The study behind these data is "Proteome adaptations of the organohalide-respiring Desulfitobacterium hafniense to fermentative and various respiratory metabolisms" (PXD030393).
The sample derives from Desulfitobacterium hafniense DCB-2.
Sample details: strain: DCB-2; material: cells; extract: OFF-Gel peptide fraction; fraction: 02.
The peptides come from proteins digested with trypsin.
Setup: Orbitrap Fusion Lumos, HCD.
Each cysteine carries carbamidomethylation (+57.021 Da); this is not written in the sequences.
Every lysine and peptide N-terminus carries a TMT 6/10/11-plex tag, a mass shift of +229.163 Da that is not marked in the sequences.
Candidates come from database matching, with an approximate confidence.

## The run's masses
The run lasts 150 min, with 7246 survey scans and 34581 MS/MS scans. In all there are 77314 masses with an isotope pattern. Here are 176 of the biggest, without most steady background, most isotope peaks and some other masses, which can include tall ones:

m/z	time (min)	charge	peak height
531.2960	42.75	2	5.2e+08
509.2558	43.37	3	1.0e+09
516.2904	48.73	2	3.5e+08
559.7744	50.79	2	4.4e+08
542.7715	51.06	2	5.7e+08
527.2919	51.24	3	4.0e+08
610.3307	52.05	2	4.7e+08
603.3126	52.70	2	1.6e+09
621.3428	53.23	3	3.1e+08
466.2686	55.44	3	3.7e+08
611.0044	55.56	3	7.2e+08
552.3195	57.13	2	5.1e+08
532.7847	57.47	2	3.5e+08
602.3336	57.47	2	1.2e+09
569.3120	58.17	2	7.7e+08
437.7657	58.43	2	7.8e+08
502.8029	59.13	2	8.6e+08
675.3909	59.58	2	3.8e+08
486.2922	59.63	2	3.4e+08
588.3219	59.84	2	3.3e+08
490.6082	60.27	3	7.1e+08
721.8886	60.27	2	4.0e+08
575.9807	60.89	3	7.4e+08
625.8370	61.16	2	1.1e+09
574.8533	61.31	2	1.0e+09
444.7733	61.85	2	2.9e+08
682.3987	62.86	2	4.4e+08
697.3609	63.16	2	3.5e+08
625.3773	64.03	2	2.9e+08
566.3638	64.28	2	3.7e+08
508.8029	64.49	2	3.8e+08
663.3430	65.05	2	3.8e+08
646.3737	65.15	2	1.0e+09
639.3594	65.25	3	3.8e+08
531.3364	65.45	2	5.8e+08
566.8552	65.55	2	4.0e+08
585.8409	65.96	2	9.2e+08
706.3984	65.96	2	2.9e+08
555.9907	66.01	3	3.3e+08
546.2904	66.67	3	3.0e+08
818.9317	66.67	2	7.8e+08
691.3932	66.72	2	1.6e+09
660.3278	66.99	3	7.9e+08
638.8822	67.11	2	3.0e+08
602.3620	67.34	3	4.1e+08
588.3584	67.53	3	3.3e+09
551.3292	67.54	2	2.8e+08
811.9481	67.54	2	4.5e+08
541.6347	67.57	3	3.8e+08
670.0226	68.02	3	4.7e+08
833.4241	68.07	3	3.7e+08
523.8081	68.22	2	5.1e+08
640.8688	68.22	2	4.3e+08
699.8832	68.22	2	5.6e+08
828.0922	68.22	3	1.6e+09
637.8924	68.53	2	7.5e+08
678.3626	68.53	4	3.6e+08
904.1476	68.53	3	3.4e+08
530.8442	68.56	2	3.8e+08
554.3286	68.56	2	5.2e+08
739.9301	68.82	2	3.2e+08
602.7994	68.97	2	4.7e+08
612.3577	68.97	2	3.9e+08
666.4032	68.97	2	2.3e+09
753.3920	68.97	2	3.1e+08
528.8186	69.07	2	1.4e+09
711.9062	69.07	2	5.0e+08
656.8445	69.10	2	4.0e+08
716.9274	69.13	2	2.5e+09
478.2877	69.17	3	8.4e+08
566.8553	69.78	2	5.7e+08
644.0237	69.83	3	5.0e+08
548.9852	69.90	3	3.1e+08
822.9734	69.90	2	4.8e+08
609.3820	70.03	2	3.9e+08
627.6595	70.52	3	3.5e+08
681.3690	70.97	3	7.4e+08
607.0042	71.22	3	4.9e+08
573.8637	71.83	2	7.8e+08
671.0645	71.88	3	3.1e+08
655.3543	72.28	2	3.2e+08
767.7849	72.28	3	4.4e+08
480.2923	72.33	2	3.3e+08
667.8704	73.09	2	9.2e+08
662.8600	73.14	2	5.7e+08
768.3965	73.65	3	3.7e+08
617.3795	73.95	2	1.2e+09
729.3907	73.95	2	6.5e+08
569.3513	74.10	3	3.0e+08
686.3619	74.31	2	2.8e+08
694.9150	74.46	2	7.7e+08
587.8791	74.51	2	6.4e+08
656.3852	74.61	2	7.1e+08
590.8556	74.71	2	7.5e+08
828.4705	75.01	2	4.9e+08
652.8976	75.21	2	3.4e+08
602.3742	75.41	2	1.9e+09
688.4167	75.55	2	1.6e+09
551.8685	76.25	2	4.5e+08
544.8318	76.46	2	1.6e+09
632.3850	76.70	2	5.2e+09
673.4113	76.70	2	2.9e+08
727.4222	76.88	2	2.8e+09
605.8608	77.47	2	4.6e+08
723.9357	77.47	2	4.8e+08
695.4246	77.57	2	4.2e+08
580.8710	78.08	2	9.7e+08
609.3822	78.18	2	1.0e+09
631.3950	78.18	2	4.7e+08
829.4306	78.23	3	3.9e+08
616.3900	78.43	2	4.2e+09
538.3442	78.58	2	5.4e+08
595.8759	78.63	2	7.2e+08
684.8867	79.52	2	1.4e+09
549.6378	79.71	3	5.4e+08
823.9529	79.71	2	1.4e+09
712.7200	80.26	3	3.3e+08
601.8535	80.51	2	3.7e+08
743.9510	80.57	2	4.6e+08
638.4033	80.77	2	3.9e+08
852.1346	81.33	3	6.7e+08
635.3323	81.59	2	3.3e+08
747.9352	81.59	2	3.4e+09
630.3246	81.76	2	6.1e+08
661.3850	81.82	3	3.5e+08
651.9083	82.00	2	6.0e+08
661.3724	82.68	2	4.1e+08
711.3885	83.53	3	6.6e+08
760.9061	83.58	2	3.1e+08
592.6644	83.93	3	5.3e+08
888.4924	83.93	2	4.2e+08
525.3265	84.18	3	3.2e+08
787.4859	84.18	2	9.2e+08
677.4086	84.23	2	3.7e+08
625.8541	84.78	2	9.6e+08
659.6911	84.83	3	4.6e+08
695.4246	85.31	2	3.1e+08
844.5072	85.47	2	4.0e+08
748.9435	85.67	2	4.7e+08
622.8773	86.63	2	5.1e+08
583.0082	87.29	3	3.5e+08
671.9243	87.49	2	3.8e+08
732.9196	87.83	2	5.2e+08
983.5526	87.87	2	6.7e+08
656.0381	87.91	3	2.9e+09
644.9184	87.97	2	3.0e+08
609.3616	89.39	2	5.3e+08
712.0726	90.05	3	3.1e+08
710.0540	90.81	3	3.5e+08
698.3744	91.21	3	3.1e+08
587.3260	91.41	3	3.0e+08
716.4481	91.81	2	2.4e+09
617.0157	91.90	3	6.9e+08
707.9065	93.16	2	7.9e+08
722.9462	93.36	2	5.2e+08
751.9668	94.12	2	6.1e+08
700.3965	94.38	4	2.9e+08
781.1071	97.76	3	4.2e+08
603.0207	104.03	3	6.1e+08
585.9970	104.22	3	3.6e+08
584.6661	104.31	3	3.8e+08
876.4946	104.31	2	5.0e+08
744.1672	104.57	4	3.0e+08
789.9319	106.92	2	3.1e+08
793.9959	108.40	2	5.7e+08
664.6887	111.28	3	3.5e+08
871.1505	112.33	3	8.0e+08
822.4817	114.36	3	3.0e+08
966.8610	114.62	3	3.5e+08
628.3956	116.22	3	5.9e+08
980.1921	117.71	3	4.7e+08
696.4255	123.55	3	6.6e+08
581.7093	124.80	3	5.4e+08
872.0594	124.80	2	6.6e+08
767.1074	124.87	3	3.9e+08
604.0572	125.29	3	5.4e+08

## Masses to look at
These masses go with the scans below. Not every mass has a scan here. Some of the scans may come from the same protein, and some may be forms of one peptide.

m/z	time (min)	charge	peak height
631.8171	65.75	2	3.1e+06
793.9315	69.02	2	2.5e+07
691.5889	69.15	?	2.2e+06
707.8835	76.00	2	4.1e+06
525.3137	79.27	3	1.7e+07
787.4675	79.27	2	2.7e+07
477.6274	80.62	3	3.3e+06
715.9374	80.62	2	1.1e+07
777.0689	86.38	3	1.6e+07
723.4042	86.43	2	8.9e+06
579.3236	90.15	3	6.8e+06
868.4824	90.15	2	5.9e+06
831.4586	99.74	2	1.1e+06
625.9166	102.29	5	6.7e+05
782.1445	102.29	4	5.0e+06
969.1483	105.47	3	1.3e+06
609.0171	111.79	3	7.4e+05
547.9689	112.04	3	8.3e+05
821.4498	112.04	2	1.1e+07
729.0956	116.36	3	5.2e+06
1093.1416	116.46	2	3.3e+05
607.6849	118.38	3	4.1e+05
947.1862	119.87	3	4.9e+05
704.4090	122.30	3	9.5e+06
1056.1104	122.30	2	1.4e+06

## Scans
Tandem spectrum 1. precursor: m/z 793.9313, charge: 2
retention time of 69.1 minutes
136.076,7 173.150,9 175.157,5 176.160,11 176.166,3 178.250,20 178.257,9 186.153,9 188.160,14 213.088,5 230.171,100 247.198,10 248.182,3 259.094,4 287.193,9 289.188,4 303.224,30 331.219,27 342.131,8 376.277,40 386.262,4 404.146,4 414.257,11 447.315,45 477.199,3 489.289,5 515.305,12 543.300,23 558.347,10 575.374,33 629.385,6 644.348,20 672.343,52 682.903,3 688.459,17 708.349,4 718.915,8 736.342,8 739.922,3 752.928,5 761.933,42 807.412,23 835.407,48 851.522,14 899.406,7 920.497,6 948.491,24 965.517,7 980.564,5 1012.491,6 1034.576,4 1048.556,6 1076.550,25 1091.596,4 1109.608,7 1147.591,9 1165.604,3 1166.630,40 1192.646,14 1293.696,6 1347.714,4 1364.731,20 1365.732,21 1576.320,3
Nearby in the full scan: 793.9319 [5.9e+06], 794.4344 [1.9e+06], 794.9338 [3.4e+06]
Plausible peptides:
- TM[+15.9949]EEYLQAK - confident, 99%
From: UDP-N-acetylmuramoyl-L-alanyl-D-glutamate--2,6-diaminopimelate ligase (murE, B8FT61)
Fragment ions:
136.076: imm. Y
230.171: intact tag
303.224: a1
331.219: b1
376.277: y1
414.257: b2-CH4SO
447.315: y2
543.300: b3-CH4SO
558.347: y3-NH3
575.374: y3
672.343: b4-CH4SO
688.459: y4
708.349: a4
736.342: b4
761.933: parent-CH4SO 2+
835.407: b5-CH4SO
851.522: y5
899.406: b5
948.491: b6-CH4SO
980.564: y6
1012.491: b6
1076.550: b7-CH4SO
1091.596: y7-H2O
1109.608: y7
1147.591: b8-CH4SO
1192.646: y8-CH4SO

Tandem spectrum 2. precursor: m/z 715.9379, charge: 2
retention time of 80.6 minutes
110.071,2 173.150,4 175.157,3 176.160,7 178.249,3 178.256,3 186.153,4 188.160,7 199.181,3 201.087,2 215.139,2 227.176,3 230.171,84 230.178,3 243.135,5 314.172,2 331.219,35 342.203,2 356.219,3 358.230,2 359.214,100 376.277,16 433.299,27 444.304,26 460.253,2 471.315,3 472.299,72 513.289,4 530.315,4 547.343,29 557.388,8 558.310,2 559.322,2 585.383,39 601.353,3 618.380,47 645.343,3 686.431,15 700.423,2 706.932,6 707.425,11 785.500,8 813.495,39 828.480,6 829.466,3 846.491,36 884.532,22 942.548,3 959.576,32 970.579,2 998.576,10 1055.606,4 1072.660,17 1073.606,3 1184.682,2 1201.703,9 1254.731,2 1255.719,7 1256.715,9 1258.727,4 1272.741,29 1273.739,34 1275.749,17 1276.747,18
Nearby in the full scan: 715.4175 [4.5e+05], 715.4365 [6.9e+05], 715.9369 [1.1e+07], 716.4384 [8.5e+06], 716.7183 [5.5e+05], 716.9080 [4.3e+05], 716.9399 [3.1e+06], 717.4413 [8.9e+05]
Plausible peptides:
- EIIEVANGK - confident, 99%
From: Altronate dehydratase (Dhaf_3275, B8G2E3)
Fragment ions:
199.181: internal II-CO
215.139: internal IE-CO
227.176: internal II
230.171: intact tag
243.135: internal IE
331.219: a1
342.203: internal IEV
356.219: internal IIE
359.214: b1
376.277: y1
433.299: y2
444.304: a2
472.299: b2
530.315: y3-NH3
547.343: y3
557.388: a3
585.383: b3
601.353: y4-NH3
618.380: y4
700.423: y5-NH3
706.932: parent-H2O 2+
707.425: parent-NH3 2+
785.500: a5
813.495: b5
828.480: y6-H2O
829.466: y6-NH3
846.491: y6
884.532: b6
942.548: y7-NH3
959.576: y7
970.579: a7
998.576: b7
1055.606: b8
1072.660: y8

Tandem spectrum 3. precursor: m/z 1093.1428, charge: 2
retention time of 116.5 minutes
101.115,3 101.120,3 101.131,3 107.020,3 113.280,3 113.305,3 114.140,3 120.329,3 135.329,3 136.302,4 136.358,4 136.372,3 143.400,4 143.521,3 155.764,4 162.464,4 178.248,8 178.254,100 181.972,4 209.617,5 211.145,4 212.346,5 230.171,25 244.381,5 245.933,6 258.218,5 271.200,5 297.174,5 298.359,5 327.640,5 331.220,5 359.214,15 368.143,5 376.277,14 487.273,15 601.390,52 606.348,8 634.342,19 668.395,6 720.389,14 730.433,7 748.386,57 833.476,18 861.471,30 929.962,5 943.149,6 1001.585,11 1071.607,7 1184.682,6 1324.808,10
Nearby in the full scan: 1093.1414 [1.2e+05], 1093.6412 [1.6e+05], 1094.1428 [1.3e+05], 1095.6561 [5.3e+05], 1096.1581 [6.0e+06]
Plausible peptides:
- EQFNLPLIGTIEPGAK - confident, 99%
From: Glutamate racemase (murI, B8FVK7)
Fragment ions:
211.145: internal LP
230.171: intact tag
331.220: a1
359.214: b1
376.277: y1
487.273: b2
601.390: y4
606.348: a3
634.342: b3
720.389: a4
730.433: y5
748.386: b4
833.476: a5
861.471: b5
1001.585: y8
1071.607: b7
1324.808: y11

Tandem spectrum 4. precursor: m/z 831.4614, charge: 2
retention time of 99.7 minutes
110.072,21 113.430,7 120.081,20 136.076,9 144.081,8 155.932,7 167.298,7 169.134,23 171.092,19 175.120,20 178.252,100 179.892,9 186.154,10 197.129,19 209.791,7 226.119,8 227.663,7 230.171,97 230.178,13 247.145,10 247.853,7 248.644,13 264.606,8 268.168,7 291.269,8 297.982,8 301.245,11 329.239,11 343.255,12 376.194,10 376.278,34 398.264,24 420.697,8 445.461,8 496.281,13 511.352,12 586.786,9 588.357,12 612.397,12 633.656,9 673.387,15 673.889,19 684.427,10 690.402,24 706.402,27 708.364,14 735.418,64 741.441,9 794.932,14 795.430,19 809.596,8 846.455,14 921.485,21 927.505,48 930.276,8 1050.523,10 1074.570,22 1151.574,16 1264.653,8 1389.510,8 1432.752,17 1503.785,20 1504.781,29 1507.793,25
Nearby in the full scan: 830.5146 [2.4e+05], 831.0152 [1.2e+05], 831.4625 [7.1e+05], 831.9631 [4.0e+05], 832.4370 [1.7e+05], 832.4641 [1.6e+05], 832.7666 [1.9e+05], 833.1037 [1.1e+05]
Plausible peptides:
- PALTEADFVISGGR - confident, 99%
From: Electron transfer flavoprotein alpha/beta-subunit (Dhaf_2861, B8FXG5)
Fragment ions:
120.081: imm. F
175.120: y1
230.171: intact tag
376.194: y4
398.264: b2
511.352: b3
588.357: y6
612.397: b4
735.418: y7
741.441: b5
921.485: y9
927.505: b7
1050.523: y10
1074.570: b8
1151.574: y11
1264.653: y12

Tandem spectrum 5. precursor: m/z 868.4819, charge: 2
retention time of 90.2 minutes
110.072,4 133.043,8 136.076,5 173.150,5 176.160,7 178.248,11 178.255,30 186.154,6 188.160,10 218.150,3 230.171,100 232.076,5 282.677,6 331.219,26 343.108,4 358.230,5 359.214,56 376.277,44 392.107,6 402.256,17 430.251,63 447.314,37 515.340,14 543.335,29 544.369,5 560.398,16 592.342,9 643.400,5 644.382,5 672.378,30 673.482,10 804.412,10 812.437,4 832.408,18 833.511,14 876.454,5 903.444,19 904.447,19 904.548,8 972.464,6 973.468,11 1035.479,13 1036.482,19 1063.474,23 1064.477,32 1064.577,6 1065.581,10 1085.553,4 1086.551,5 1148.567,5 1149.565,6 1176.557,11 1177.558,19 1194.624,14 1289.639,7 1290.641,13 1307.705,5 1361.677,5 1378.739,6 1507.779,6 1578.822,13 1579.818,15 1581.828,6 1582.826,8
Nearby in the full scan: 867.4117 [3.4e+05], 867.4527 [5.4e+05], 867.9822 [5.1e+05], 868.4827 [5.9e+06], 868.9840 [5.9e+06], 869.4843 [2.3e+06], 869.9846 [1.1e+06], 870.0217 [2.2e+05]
Plausible peptides:
- EAIECACLLAK - confident, 99%
From: UDP-N-acetylmuramoyl-L-alanyl-D-glutamate--2,6-diaminopimelate ligase (murE, B8FT61)
Fragment ions:
133.043: imm. C(cam)
230.171: intact tag
232.076: internal CA
331.219: a1
359.214: b1
376.277: y1
392.107: internal CAC
402.256: a2
430.251: b2
447.314: y2
515.340: a3
543.335: b3
560.398: y3
644.382: a4
672.378: b4
673.482: y4
804.412: a5
832.408: b5
833.511: y5
903.444: b6
904.447: b6 13C
904.548: y6
1035.479: a7
1063.474: b7
1064.577: y7
1148.567: a8
1149.565: a8 13C
1176.557: b8
1289.639: b9

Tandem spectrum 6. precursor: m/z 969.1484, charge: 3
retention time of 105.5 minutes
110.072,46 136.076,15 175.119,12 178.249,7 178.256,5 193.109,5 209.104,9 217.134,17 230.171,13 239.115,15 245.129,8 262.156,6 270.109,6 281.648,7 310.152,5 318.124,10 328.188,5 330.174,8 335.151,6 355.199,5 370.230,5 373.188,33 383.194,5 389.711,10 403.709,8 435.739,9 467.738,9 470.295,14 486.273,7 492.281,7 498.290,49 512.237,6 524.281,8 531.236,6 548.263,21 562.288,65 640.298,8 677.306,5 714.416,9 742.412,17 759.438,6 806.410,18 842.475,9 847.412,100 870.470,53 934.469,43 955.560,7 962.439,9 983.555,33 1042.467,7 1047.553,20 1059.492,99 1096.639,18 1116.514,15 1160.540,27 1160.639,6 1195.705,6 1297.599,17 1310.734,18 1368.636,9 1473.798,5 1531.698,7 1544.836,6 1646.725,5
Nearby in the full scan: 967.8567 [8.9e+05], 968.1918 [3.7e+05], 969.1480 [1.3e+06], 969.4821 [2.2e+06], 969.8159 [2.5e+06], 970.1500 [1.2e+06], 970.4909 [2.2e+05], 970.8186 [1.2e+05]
Plausible peptides:
- M[+15.9949]GQPFQIIVDYAHTPDGLENVCR - confident, 99%
From: UDP-N-acetylmuramoyl-L-alanyl-D-glutamate--2,6-diaminopimelate ligase (murE, B8FT61)
Fragment ions:
110.072: imm. H
136.076: imm. Y
175.119: y1
209.104: internal AH
217.134: internal PF-CO
230.171: intact tag
239.115: internal HT
245.129: internal PF
270.109: internal PDG
310.152: internal AHT
318.124: y2-NH3
328.188: internal IVD
335.151: y2
370.230: b2-CH4SO
373.188: internal QPF
383.194: internal PDGL
486.273: internal PFQI
498.290: b3-CH4SO
512.237: internal PDGLE
531.236: y4-NH3
548.263: y4
562.288: b3
640.298: y11-H2O 2+
677.306: y5
742.412: b5-CH4SO
806.410: b5
847.412: y7
870.470: b6-CH4SO
934.469: b6
962.439: y8
983.555: b7-CH4SO
1042.467: y9-NH3
1047.553: b7
1059.492: y9
1096.639: b8-CH4SO
1160.540: y10
1160.639: b8
1195.705: b9-CH4SO
1297.599: y11
1310.734: b10-CH4SO
1368.636: y12
1473.798: b11-CH4SO
1531.698: y13
1544.836: b12-CH4SO
1646.725: y14

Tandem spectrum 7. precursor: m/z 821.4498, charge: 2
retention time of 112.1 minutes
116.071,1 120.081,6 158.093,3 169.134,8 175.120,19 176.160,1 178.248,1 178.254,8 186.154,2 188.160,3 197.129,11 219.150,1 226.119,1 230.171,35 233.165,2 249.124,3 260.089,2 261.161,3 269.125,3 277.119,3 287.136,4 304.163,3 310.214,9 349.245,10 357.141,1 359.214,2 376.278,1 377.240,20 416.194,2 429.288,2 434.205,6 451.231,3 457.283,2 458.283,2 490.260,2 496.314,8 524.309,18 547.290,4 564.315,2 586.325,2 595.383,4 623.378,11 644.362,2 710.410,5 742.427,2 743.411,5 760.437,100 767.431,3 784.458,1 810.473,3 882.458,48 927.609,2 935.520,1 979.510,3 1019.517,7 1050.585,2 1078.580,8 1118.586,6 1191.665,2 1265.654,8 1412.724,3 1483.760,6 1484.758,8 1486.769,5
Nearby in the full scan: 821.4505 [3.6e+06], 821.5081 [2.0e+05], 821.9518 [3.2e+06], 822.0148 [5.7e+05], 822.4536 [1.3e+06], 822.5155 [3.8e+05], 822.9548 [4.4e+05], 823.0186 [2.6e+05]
Plausible peptides:
- FFVSGDPVLFER - confident, 99%
From: Glutamate racemase (murI, B8FVK7)
Fragment ions:
120.081: imm. F
158.093: y1-NH3
169.134: internal PV-CO
175.120: y1
197.129: internal PV
230.171: intact tag
233.165: internal LF-CO
249.124: internal FE-CO
260.089: internal SGD
261.161: internal LF
277.119: internal FE
287.136: y2-NH3
304.163: y2
310.214: internal PVL
349.245: a1
357.141: internal SGDP
377.240: b1
434.205: y3-NH3
451.231: y3
457.283: internal PVLF
496.314: a2
524.309: b2
547.290: y4-NH3
564.315: y4
586.325: internal PVLFE
595.383: a3
623.378: b3
710.410: b4
742.427: y6-H2O
743.411: y6-NH3
760.437: y6
767.431: b5
882.458: b6
979.510: b7
1019.517: y9
1050.585: a8
1078.580: b8
1118.586: y10
1191.665: b9
1265.654: y11

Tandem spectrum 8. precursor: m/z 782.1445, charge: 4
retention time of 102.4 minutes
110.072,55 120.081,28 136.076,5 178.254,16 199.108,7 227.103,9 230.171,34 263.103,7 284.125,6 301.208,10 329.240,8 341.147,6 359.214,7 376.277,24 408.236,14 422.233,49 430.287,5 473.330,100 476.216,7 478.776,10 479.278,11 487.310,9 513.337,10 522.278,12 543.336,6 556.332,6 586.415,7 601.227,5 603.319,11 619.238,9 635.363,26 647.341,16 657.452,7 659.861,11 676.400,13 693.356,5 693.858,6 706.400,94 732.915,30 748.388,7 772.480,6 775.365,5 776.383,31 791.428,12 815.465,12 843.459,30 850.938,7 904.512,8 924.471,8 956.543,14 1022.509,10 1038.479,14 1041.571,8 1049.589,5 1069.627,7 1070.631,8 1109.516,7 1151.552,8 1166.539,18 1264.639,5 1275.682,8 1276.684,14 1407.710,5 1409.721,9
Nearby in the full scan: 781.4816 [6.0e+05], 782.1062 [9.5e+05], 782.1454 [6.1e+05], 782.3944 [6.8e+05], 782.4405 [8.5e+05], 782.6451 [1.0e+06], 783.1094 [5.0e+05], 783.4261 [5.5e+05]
Plausible peptides:
- VTGCEFDAGIFSNLTQDHLDYHK - confident, 99%
From: UDP-N-acetylmuramoyl-L-alanyl-D-glutamate--2,6-diaminopimelate ligase (murE, B8FT61)
Fragment ions:
110.072: imm. H
120.081: imm. F
136.076: imm. Y
230.171: intact tag
329.240: b1
376.277: y1
430.287: b2
487.310: b3
513.337: y2
647.341: b4
676.400: y3
693.356: y9 2+
693.858: y9 2+ 13C
748.388: a5
776.383: b5
791.428: y4
904.512: y5
1038.479: b7
1041.571: y6
1109.516: b8
1166.539: b9

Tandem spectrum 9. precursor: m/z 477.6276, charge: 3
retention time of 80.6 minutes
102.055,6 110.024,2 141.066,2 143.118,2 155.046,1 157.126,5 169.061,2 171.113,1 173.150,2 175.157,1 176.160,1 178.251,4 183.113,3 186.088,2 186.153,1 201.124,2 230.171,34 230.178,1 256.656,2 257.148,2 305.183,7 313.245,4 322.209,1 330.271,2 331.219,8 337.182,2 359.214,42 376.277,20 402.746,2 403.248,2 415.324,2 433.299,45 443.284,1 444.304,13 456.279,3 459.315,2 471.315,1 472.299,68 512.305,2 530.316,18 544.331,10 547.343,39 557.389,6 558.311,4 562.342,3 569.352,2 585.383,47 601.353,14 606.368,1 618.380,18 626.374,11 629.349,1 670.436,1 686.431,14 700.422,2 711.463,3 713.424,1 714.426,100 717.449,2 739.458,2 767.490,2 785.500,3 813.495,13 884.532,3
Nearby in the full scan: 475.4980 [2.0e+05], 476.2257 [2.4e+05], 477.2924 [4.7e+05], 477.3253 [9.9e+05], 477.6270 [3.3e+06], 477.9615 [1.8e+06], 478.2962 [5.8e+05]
Same neutral mass as scan 2, in a different charge state and at about the same time. Recurring here: scan 2's b2, b3, b5, b6, y1, y2, y3 and y4.
Plausible peptides:
- EIIEVANGK - confident, 99%
From: Altronate dehydratase (Dhaf_3275, B8G2E3)
Fragment ions:
102.055: imm. E
143.118: internal VA-CO
171.113: internal VA
186.088: internal AN
230.171: intact tag
331.219: a1
359.214: b1
376.277: y1
433.299: y2
444.304: a2
472.299: b2
530.316: y3-NH3
547.343: y3
557.389: a3
585.383: b3
601.353: y4-NH3
618.380: y4
686.431: a4
700.422: y5-NH3
714.426: b4
717.449: y5
785.500: a5
813.495: b5
884.532: b6

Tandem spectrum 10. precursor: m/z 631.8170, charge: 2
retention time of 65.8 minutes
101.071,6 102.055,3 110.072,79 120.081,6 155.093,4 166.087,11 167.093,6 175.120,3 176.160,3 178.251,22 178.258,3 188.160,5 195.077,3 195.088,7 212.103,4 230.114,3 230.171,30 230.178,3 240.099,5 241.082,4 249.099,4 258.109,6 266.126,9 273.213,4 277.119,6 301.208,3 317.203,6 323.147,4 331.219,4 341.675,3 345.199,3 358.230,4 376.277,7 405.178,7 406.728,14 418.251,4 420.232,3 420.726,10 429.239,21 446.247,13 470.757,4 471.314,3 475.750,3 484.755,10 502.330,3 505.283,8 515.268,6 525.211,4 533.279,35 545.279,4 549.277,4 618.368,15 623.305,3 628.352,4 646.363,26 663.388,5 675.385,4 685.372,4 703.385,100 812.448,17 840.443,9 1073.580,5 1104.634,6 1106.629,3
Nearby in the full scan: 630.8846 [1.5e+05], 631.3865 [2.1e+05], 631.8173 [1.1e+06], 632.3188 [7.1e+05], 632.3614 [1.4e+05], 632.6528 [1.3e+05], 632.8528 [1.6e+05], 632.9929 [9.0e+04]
Plausible peptides:
- SESLGHQEF - confident, 99%
From: Altronate dehydratase (Dhaf_3275, B8G2E3)
Fragment ions:
101.071: imm. Q
102.055: imm. E
110.072: imm. H
120.081: imm. F
166.087: y1
167.093: internal GH-CO
195.088: internal GH
230.114: internal QE-CO
230.171: intact tag
240.099: internal QE-H2O
258.109: internal QE
266.126: internal HQ
277.119: y2-H2O
317.203: b1
323.147: internal GHQ
405.178: y3-H2O
418.251: a2
420.726: b6 2+
446.247: b2
475.750: b7-H2O 2+
484.755: b7 2+
505.283: a3
515.268: b3-H2O
533.279: b3
549.277: b8 2+
618.368: a4
623.305: parent-NH3 2+
628.352: b4-H2O
646.363: b4
675.385: a5
685.372: b5-H2O
703.385: b5
812.448: a6
840.443: b6

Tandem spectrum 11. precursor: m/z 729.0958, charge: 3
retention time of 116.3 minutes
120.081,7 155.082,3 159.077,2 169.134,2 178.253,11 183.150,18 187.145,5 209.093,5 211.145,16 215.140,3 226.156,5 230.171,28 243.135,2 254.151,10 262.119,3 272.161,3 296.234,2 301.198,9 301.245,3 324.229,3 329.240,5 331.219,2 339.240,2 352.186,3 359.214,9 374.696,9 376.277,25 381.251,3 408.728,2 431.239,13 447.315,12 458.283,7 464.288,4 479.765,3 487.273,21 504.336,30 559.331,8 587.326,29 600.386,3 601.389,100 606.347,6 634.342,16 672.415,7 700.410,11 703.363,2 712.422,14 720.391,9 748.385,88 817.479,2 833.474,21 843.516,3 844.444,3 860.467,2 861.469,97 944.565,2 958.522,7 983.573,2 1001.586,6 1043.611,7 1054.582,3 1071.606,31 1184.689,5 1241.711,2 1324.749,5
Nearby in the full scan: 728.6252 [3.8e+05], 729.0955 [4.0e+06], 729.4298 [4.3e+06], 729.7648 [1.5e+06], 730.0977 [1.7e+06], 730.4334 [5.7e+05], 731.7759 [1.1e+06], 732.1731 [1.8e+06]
Same neutral mass as scan 3, in a different charge state and at about the same time. Shared peaks include scan 3's b2, b3, b4, b5, b7, y1, y4 and y8.
Plausible peptides:
- EQFNLPLIGTIEPGAK - confident, 99%
From: Glutamate racemase (murI, B8FVK7)
Fragment ions:
120.081: imm. F
155.082: internal PG
159.077: internal GT
183.150: internal LP-CO
187.145: internal TI-CO
211.145: internal LP
215.140: internal TI
230.171: intact tag
243.135: internal IE
254.151: internal IGT-H2O
262.119: internal FN
272.161: internal IGT
301.198: y4 2+
324.229: internal LPL
331.219: a1
359.214: b1
376.277: y1
381.251: internal PLIG
447.315: y2
487.273: b2
504.336: y3
601.389: y4
606.347: a3
634.342: b3
712.422: y5-H2O
720.391: a4
748.385: b4
833.474: a5
843.516: y6
844.444: b5-NH3
861.469: b5
944.565: y7
958.522: b6
983.573: y8-H2O
1001.586: y8
1043.611: a7
1054.582: b7-NH3
1071.606: b7
1184.689: b8
1241.711: b9
1324.749: b10-H2O

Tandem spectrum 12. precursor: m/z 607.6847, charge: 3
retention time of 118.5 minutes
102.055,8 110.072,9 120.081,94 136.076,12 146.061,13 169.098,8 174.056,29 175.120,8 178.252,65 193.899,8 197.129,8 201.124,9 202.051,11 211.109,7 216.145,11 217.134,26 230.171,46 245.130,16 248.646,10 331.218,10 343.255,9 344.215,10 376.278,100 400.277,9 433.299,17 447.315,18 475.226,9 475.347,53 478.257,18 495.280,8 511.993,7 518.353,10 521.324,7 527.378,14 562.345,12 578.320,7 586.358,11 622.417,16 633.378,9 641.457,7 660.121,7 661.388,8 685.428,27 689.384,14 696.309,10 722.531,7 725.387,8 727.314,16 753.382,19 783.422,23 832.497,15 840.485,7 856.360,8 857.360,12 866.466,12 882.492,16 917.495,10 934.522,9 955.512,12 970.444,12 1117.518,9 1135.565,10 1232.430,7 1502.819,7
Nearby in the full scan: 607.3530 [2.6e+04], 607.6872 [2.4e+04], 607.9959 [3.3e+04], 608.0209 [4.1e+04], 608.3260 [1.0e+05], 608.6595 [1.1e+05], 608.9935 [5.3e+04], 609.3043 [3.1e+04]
Plausible peptides:
- GIWVFVEQAEGK - confident, 99%
From: Electron transfer flavoprotein alpha/beta-subunit (Dhaf_2861, B8FXG5)
Fragment ions:
102.055: imm. E
120.081: imm. F
230.171: intact tag
376.278: y1
400.277: b2
433.299: y2
495.280: y7 2+
562.345: y3
586.358: b3
633.378: y4
685.428: b4
832.497: b5

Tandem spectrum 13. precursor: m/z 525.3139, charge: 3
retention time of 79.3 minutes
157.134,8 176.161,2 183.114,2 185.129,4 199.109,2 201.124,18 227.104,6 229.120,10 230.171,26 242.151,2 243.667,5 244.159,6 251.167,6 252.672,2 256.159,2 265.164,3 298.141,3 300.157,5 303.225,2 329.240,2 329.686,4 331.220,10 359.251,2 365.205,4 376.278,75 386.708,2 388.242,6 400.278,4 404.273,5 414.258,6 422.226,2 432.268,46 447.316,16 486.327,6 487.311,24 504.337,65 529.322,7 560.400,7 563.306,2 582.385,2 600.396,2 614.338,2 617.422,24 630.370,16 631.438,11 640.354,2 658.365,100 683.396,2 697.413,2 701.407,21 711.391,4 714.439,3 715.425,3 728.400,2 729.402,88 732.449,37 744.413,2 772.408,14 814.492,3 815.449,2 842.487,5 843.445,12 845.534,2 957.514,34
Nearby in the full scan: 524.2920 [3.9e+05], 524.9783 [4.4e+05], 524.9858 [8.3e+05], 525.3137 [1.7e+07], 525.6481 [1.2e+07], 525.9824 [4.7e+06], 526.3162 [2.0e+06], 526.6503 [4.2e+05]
Plausible peptides:
- TTPEAIDLQK - confident, 99%
From: UDP-N-acetylmuramoyl-L-alanyl-D-glutamate--2,6-diaminopimelate ligase (murE, B8FT61)
Fragment ions:
157.134: internal AI-CO
185.129: internal AI
199.109: internal TP
201.124: internal ID-CO
227.104: internal PE
229.120: internal ID
230.171: intact tag
242.151: internal LQ
244.159: y2-NH3 2+
252.672: y2 2+
298.141: internal PEA
300.157: internal AID
303.225: a1
331.220: b1
359.251: y1-NH3
376.278: y1
404.273: a2
414.258: b2-H2O
432.268: b2
486.327: y2-H2O
487.311: y2-NH3
504.337: y2
529.322: b3
600.396: y3-NH3
617.422: y3
630.370: a4
640.354: b4-H2O
658.365: b4
701.407: a5
711.391: b5-H2O
714.439: y4-H2O
715.425: y4-NH3
729.402: b5
732.449: y4
814.492: a6
842.487: b6
845.534: y5
957.514: b7

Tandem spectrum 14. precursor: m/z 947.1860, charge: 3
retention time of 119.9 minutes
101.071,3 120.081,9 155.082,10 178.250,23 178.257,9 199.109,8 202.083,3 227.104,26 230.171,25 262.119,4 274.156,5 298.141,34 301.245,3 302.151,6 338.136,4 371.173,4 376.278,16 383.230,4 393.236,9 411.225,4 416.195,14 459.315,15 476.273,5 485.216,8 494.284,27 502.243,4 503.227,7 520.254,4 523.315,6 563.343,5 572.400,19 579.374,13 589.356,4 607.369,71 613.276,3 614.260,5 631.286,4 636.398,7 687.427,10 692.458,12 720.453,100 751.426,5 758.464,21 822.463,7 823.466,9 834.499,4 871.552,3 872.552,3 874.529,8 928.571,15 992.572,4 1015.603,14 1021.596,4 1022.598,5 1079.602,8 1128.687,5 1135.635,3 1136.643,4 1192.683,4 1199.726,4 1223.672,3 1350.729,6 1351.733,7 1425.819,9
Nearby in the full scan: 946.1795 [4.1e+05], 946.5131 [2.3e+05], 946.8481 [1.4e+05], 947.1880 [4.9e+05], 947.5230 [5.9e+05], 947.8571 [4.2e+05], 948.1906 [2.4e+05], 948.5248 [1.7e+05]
Plausible peptides:
- YTLIPGFNSQPEALSGIADLM[+15.9949]K - confident, 99%
From: Glycyl-radical enzyme activating protein family (Dhaf_1247, B8G189)
Fragment ions:
101.071: imm. Q
120.081: imm. F
155.082: internal PG
199.109: internal PE-CO
202.083: internal NS
227.104: internal PE
230.171: intact tag
262.119: internal FN
298.141: internal PEA
302.151: internal PGF
376.278: y1
393.236: b1
411.225: internal PEAL
416.195: internal PGFN
459.315: y2-CH4SO
476.273: b2-H2O
494.284: b2
503.227: internal PGFNS
523.315: y2
572.400: y3-CH4SO
579.374: a3
589.356: b3-H2O
607.369: b3
631.286: internal PGFNSQ
636.398: y3
687.427: y4-CH4SO
692.458: a4
720.453: b4
751.426: y4
758.464: y5-CH4SO
822.463: y5
871.552: y6-CH4SO
874.529: b6
928.571: y7-CH4SO
992.572: y7
1015.603: y8-CH4SO
1021.596: b7
1022.598: b7 13C
1079.602: y8
1128.687: y9-CH4SO
1135.635: b8
1192.683: y9
1199.726: y10-CH4SO
1350.729: b10
1351.733: b10 13C
1425.819: y12-CH4SO

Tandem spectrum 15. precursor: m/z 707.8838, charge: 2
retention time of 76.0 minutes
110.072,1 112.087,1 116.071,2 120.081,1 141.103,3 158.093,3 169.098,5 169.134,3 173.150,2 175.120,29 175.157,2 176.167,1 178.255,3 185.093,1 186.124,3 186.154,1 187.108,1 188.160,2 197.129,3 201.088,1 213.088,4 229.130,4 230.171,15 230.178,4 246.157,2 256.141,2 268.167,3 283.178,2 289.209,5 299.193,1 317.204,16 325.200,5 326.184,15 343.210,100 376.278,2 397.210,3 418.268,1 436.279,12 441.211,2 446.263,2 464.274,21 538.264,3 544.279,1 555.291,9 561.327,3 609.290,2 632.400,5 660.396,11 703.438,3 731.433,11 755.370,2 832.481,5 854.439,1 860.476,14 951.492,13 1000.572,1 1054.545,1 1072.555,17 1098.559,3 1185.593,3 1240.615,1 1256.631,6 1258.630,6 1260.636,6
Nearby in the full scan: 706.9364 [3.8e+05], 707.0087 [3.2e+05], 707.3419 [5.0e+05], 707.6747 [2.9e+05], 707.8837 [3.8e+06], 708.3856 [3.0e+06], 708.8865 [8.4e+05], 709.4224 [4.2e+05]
Plausible peptides:
- SFPVAEPDPAR - confident, 99%
From: Electron transfer flavoprotein alpha/beta-subunit (Dhaf_2861, B8FXG5)
Fragment ions:
112.087: imm. R-NH3
120.081: imm. F
141.103: internal PA-CO
158.093: y1-NH3
169.098: internal PA
169.134: internal PV-CO
175.120: y1
185.093: internal PD-CO
197.129: internal PV
201.088: internal AE
213.088: internal PD
229.130: y2-NH3
230.171: intact tag
246.157: y2
268.167: internal PVA
289.209: a1
317.204: b1
325.200: y3-H2O
326.184: y3-NH3
343.210: y3
397.210: internal PVAE
436.279: a2
441.211: y4-NH3
446.263: b2-H2O
464.274: b2
538.264: y5-NH3
555.291: y5
561.327: b3
609.290: internal PVAEPD
632.400: a4
660.396: b4
703.438: a5
731.433: b5
755.370: y7
832.481: a6
854.439: y8
860.476: b6
951.492: y9
1054.545: b8-H2O
1072.555: b8
1098.559: y10

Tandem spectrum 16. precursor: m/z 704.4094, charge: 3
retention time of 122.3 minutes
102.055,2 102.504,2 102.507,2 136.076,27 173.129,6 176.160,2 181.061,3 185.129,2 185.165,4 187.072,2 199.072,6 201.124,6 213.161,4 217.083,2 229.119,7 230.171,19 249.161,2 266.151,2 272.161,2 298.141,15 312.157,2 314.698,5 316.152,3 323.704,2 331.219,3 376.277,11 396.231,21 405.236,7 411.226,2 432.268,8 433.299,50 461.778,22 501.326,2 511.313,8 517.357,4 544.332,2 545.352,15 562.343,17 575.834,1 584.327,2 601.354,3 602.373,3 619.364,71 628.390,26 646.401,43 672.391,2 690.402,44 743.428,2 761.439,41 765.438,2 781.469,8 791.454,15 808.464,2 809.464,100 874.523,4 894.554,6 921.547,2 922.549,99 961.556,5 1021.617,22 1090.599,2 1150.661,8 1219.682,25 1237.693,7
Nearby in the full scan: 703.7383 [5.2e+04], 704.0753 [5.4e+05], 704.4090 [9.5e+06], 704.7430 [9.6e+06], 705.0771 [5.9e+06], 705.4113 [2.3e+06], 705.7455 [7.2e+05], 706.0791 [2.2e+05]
Plausible peptides:
- TTITYLVESIAAGEGK - confident, 99%
From: UDP-N-acetylmuramoyl-L-alanyl-D-glutamate--2,6-diaminopimelate ligase (murE, B8FT61)
Fragment ions:
102.055: imm. E
136.076: imm. Y
173.129: internal SI-CO
185.129: internal IA
185.165: internal LV-CO
187.072: internal GE
199.072: internal ES-H2O
201.124: internal SI
213.161: internal LV
217.083: internal ES
229.119: internal VE
230.171: intact tag
272.161: internal SIA
298.141: internal VES-H2O
316.152: internal VES
331.219: b1
376.277: y1
432.268: b2
433.299: y2
517.357: a3
544.332: y3-H2O
545.352: b3
562.343: y3
601.354: y4-H2O
619.364: y4
628.390: b4-H2O
646.401: b4
672.391: y5-H2O
690.402: y5
743.428: y6-H2O
761.439: y6
781.469: a5
791.454: b5-H2O
809.464: b5
874.523: y7
894.554: a6
922.549: b6
961.556: y8
1021.617: b7
1090.599: y9
1150.661: b8
1219.682: b9-H2O
1237.693: b9

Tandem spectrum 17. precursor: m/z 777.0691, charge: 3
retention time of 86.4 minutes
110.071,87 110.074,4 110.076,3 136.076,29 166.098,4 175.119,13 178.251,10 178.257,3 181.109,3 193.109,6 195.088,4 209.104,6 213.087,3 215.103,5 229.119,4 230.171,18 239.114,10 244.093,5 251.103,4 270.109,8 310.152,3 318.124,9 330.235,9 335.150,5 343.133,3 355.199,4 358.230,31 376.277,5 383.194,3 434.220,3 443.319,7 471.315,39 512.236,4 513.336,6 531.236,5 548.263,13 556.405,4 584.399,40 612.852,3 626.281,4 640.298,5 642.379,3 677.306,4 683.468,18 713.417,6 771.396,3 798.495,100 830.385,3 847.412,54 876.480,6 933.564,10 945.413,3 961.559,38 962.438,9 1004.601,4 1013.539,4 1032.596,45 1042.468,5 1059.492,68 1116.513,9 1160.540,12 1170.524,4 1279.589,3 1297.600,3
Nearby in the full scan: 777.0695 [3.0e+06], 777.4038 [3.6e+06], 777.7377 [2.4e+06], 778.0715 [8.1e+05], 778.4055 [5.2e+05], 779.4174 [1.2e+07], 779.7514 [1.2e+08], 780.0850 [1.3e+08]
Against scan 6, this peptide measures about 576.24 Da lighter. Recurring here: scan 6's y2, y4, y5, y7, y8, y9, y10 and y11. Moved by the same mass: scan 6's b6 to 358.230 (b1 here), b7 to 471.315 (b2 here), b8 to 584.399 (b3 here).
Plausible peptides:
- QIIVDYAHTPDGLENVCR - confident, 99%
From: UDP-N-acetylmuramoyl-L-alanyl-D-glutamate--2,6-diaminopimelate ligase (murE, B8FT61)
Fragment ions:
110.071: imm. H
136.076: imm. Y
175.119: y1
181.109: internal AH-CO
209.104: internal AH
213.087: internal PD
215.103: internal VD
230.171: intact tag
239.114: internal HT
244.093: internal EN
270.109: internal PDG
310.152: internal AHT
318.124: y2-NH3
330.235: a1
335.150: y2
358.230: b1
383.194: internal PDGL
434.220: y3
443.319: a2
471.315: b2
512.236: internal PDGLE
531.236: y4-NH3
548.263: y4
556.405: a3
584.399: b3
626.281: internal PDGLEN
640.298: y11-H2O 2+
677.306: y5
683.468: b4
771.396: parent-NH3 3+
798.495: b5
830.385: y7-NH3
847.412: y7
933.564: a6
945.413: y8-NH3
961.559: b6
962.438: y8
1004.601: a7
1032.596: b7
1042.468: y9-NH3
1059.492: y9
1160.540: y10
1279.589: y11-H2O
1297.600: y11

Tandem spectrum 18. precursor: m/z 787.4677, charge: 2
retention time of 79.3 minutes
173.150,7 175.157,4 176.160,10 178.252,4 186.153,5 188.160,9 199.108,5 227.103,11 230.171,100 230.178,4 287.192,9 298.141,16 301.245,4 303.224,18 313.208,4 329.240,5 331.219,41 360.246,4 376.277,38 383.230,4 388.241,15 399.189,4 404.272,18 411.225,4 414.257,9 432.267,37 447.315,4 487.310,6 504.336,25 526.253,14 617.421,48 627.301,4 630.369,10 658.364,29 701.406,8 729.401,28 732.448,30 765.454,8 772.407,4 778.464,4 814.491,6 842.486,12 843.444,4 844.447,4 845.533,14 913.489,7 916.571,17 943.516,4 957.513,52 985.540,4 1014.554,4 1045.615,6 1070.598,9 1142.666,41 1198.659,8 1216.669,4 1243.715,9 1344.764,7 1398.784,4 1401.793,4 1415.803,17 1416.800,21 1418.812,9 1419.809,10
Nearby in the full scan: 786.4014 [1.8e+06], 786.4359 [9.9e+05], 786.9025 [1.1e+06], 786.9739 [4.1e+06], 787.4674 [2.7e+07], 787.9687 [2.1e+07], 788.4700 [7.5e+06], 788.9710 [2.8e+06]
Same neutral mass as scan 13, in a different charge state and at about the same time. Recurring here: scan 13's b5, b6, b7, y1, y2, y3, y4 and y5.
Plausible peptides:
- TTPEAIDLQK - confident, 99%
From: UDP-N-acetylmuramoyl-L-alanyl-D-glutamate--2,6-diaminopimelate ligase (murE, B8FT61)
Fragment ions:
199.108: internal TP
227.103: internal PE
230.171: intact tag
298.141: internal PEA
303.224: a1
331.219: b1
376.277: y1
399.189: internal TPEA
404.272: a2
411.225: internal PEAI
414.257: b2-H2O
432.267: b2
487.310: y2-NH3
504.336: y2
526.253: internal PEAID
617.421: y3
630.369: a4
658.364: b4
701.406: a5
729.401: b5
732.448: y4
778.464: parent-H2O 2+
814.491: a6
842.486: b6
845.533: y5
916.571: y6
957.513: b7
1045.615: y7
1070.598: b8
1142.666: y8
1198.659: b9
1243.715: y9

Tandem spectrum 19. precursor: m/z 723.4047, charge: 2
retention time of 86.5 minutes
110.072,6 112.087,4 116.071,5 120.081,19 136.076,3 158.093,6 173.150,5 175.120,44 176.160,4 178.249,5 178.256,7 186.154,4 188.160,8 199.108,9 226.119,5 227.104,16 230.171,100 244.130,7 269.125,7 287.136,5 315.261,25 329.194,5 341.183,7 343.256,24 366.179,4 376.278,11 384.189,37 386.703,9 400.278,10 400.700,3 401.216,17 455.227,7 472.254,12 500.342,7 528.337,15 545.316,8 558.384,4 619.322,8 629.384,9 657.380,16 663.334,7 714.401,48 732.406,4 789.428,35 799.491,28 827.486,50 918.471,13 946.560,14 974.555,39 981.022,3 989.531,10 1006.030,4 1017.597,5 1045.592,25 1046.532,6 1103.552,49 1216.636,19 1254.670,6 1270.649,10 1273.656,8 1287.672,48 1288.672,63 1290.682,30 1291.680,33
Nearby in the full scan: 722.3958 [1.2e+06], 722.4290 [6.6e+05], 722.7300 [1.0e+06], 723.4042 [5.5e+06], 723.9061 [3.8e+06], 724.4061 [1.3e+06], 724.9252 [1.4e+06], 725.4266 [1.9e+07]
Plausible peptides:
- LGQEGLFAPER - confident, 99%
From: Exodeoxyribonuclease 7 large subunit (xseA, Q24V00)
Fragment ions:
112.087: imm. R-NH3
120.081: imm. F
158.093: y1-NH3
175.120: y1
199.108: internal PE-CO
227.104: internal PE
230.171: intact tag
287.136: y2-NH3
315.261: a1
343.256: b1
384.189: y3-NH3
386.703: y7-NH3 2+
400.278: b2
401.216: y3
455.227: y4-NH3
472.254: y4
500.342: a3
528.337: b3
619.322: y5
629.384: a4
657.380: b4
714.401: b5
732.406: y6
789.428: y7
799.491: a6
827.486: b6
918.471: y8
946.560: a7
974.555: b7
1017.597: a8
1045.592: b8
1046.532: y9
1103.552: y10
1254.670: b10-NH3

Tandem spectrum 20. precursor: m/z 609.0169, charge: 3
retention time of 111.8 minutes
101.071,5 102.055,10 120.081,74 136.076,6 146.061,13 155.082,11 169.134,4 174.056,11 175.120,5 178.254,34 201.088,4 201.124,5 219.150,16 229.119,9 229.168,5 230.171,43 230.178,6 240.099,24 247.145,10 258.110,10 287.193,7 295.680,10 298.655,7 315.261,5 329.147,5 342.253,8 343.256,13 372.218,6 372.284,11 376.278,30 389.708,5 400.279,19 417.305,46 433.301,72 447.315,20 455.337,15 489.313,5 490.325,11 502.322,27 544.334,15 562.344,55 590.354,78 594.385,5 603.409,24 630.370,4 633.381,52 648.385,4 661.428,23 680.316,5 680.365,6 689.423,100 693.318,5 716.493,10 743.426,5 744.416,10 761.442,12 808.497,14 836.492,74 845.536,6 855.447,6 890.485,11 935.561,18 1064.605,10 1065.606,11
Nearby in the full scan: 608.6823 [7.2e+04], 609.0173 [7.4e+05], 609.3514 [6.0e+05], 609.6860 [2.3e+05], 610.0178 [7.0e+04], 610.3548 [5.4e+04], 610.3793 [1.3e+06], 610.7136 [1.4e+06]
Relative to scan 12, the neutral mass is about 4.00 Da heavier. Shared peaks include scan 12's b2, y1, y2, y3 and y4. Moved by the same mass: scan 12's b3 to 590.354, b4 to 689.423, b5 to 836.492.
Plausible peptides:
- GIW[+3.9949]VFVEQAEGK - probable, 90%
From: Electron transfer flavoprotein alpha/beta-subunit (Dhaf_2861, B8FXG5)
Fragment ions:
101.071: imm. Q
102.055: imm. E
120.081: imm. F
201.088: internal AE
201.124: internal VE-CO
219.150: internal VF-CO
229.119: internal VE
230.171: intact tag
240.099: internal EQ-H2O
247.145: internal VF
258.110: internal EQ
287.193: b1
329.147: internal EQA
372.218: y5-H2O 2+
372.284: a2
376.278: y1
400.279: b2
433.301: y2
544.334: y3-H2O
562.344: y3
590.354: b3
633.381: y4
661.428: a4
689.423: b4
743.426: y5-H2O
744.416: y5-NH3
761.442: y5
808.497: a5
836.492: b5
890.485: y6
935.561: b6
1064.605: b7
1065.606: b7 13C

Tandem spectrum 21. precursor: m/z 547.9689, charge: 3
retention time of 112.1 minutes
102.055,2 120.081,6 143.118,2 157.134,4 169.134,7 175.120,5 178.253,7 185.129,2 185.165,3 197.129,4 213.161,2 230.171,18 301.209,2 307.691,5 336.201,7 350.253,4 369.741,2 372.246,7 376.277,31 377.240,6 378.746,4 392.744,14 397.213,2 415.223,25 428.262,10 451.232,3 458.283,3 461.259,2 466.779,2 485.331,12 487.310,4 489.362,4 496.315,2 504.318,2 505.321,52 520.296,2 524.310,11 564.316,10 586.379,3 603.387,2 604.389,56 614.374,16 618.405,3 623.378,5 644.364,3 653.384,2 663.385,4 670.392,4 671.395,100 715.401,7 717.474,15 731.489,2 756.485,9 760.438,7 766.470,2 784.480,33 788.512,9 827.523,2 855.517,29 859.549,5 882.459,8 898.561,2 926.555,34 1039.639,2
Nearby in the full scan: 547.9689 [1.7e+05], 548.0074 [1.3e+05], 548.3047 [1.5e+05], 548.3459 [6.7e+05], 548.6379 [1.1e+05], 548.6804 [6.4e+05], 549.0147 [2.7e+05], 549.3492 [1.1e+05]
Same neutral mass as scan 7, at another charge and at about the same time. Shared peaks include scan 7's b1, b2, b3, b6, y1, y3, y4 and y6.
Plausible peptides:
- FFVSGDPVLFER - probable, 90%
From: Glutamate racemase (murI, B8FVK7)
Fragment ions:
102.055: imm. E
120.081: imm. F
175.120: y1
230.171: intact tag
377.240: b1
451.232: y3
496.315: a2
524.310: b2
564.316: y4
623.378: b3
663.385: y5
760.438: y6
882.459: b6
Probable second peptide in the scan: AALEGIAAIVEK (3+, m/z 548.35): b2 372.246, y1 376.277, b3 485.331, y2 505.321, y3 604.389, b4 614.374, b5 671.395, y4 717.474, b6 784.480, y5 788.512, b7 855.517, y6 859.549, b8 926.555, b9 1039.639

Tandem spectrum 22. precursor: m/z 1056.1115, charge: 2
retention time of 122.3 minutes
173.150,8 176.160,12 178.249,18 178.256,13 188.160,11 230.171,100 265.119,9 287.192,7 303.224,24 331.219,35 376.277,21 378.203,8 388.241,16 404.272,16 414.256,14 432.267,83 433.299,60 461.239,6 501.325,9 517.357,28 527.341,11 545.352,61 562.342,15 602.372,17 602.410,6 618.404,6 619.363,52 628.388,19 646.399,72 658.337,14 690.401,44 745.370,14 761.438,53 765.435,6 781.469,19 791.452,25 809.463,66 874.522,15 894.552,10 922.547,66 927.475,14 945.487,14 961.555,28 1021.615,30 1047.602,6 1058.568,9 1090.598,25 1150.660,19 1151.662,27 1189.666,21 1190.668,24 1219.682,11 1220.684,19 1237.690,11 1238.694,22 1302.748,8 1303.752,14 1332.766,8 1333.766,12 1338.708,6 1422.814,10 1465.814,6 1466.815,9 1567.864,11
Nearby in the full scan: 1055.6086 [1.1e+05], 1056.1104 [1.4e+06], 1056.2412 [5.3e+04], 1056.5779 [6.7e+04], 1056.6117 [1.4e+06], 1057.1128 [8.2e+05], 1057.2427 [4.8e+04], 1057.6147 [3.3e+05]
Same neutral mass as scan 16, in a different charge state and at about the same time. Shared peaks include that scan's y2, y3, y4, y5, y6, y7, y8 and y9.
Plausible peptides:
- TTITYLVESIAAGEGK - confident, 99%
From: UDP-N-acetylmuramoyl-L-alanyl-D-glutamate--2,6-diaminopimelate ligase (murE, B8FT61)
Fragment ions:
230.171: intact tag
265.119: internal TY
303.224: a1
331.219: b1
376.277: y1
378.203: internal ITY
404.272: a2
414.256: b2-H2O
432.267: b2
433.299: y2
517.357: a3
527.341: b3-H2O
545.352: b3
562.342: y3
618.404: a4
619.363: y4
628.388: b4-H2O
646.399: b4
690.401: y5
761.438: y6
781.469: a5
791.452: b5-H2O
809.463: b5
874.522: y7
894.552: a6
922.547: b6
961.555: y8
1021.615: b7
1047.602: parent-NH3 2+
1090.598: y9
1150.660: b8
1189.666: y10
1190.668: y10 13C
1219.682: b9-H2O
1237.690: b9
1302.748: y11
1332.766: b10-H2O
1333.766: b10-H2O 13C
1465.814: y12
1466.815: y12 13C

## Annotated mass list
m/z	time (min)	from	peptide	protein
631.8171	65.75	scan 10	SESLGHQEF	Altronate dehydratase (B8G2E3)
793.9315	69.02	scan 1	TM[+15.9949]EEYLQAK	murE
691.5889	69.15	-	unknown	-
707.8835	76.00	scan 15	SFPVAEPDPAR	Electron transfer flavoprotein alpha/beta-subunit (B8FXG5)
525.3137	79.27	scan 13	TTPEAIDLQK	murE
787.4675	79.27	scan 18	TTPEAIDLQK	murE
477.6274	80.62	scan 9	EIIEVANGK	Altronate dehydratase (B8G2E3)
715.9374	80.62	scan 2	EIIEVANGK	Altronate dehydratase (B8G2E3)
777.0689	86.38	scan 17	QIIVDYAHTPDGLENVCR	murE
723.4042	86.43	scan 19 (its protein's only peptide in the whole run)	LGQEGLFAPER	xseA (rests on one peptide)
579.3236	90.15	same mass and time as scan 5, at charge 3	EAIECACLLAK	murE
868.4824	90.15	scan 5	EAIECACLLAK	murE
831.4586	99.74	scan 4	PALTEADFVISGGR	Electron transfer flavoprotein alpha/beta-subunit (B8FXG5)
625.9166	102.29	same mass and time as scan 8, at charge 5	VTGCEFDAGIFSNLTQDHLDYHK	murE
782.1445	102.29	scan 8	VTGCEFDAGIFSNLTQDHLDYHK	murE
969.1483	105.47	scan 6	M[+15.9949]GQPFQIIVDYAHTPDGLENVCR	murE
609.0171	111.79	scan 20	GIW[+3.9949]VFVEQAEGK	Electron transfer flavoprotein alpha/beta-subunit (B8FXG5)
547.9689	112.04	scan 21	FFVSGDPVLFER	murI
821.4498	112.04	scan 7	FFVSGDPVLFER	murI
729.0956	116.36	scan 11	EQFNLPLIGTIEPGAK	murI
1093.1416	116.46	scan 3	EQFNLPLIGTIEPGAK	murI
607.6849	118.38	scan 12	GIWVFVEQAEGK	Electron transfer flavoprotein alpha/beta-subunit (B8FXG5)
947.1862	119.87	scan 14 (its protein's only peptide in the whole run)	YTLIPGFNSQPEALSGIADLM[+15.9949]K	Glycyl-radical enzyme activating protein family (B8G189) (rests on one peptide)
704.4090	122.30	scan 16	TTITYLVESIAAGEGK	murE
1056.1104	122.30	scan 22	TTITYLVESIAAGEGK	murE

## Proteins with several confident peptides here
- Scans 1, 5, 6, 8, 13, 16, 17, 18 and 22: 7 peptides of UDP-N-acetylmuramoyl-L-alanyl-D-glutamate--2,6-diaminopimelate ligase (murE, B8FT61). These scans cover residues 120-135, 157-166, 193-224, 346-368 and 443-453 of its 495 residues.
- Scans 2, 9 and 10: 2 peptides of Altronate dehydratase (Dhaf_3275, B8G2E3). These scans cover residues 356-364 and 368-376 of its 385 residues.
- Scans 3, 7, 11 and 21: 2 peptides of Glutamate racemase (murI, B8FVK7). These scans cover residues 102-117 and 264-275 of its 295 residues.
- Scans 4, 12, 15 and 20: 3 peptides of Electron transfer flavoprotein alpha/beta-subunit (Dhaf_2861, B8FXG5). These scans cover residues 4-15, 162-172 and 203-216 of its 329 residues.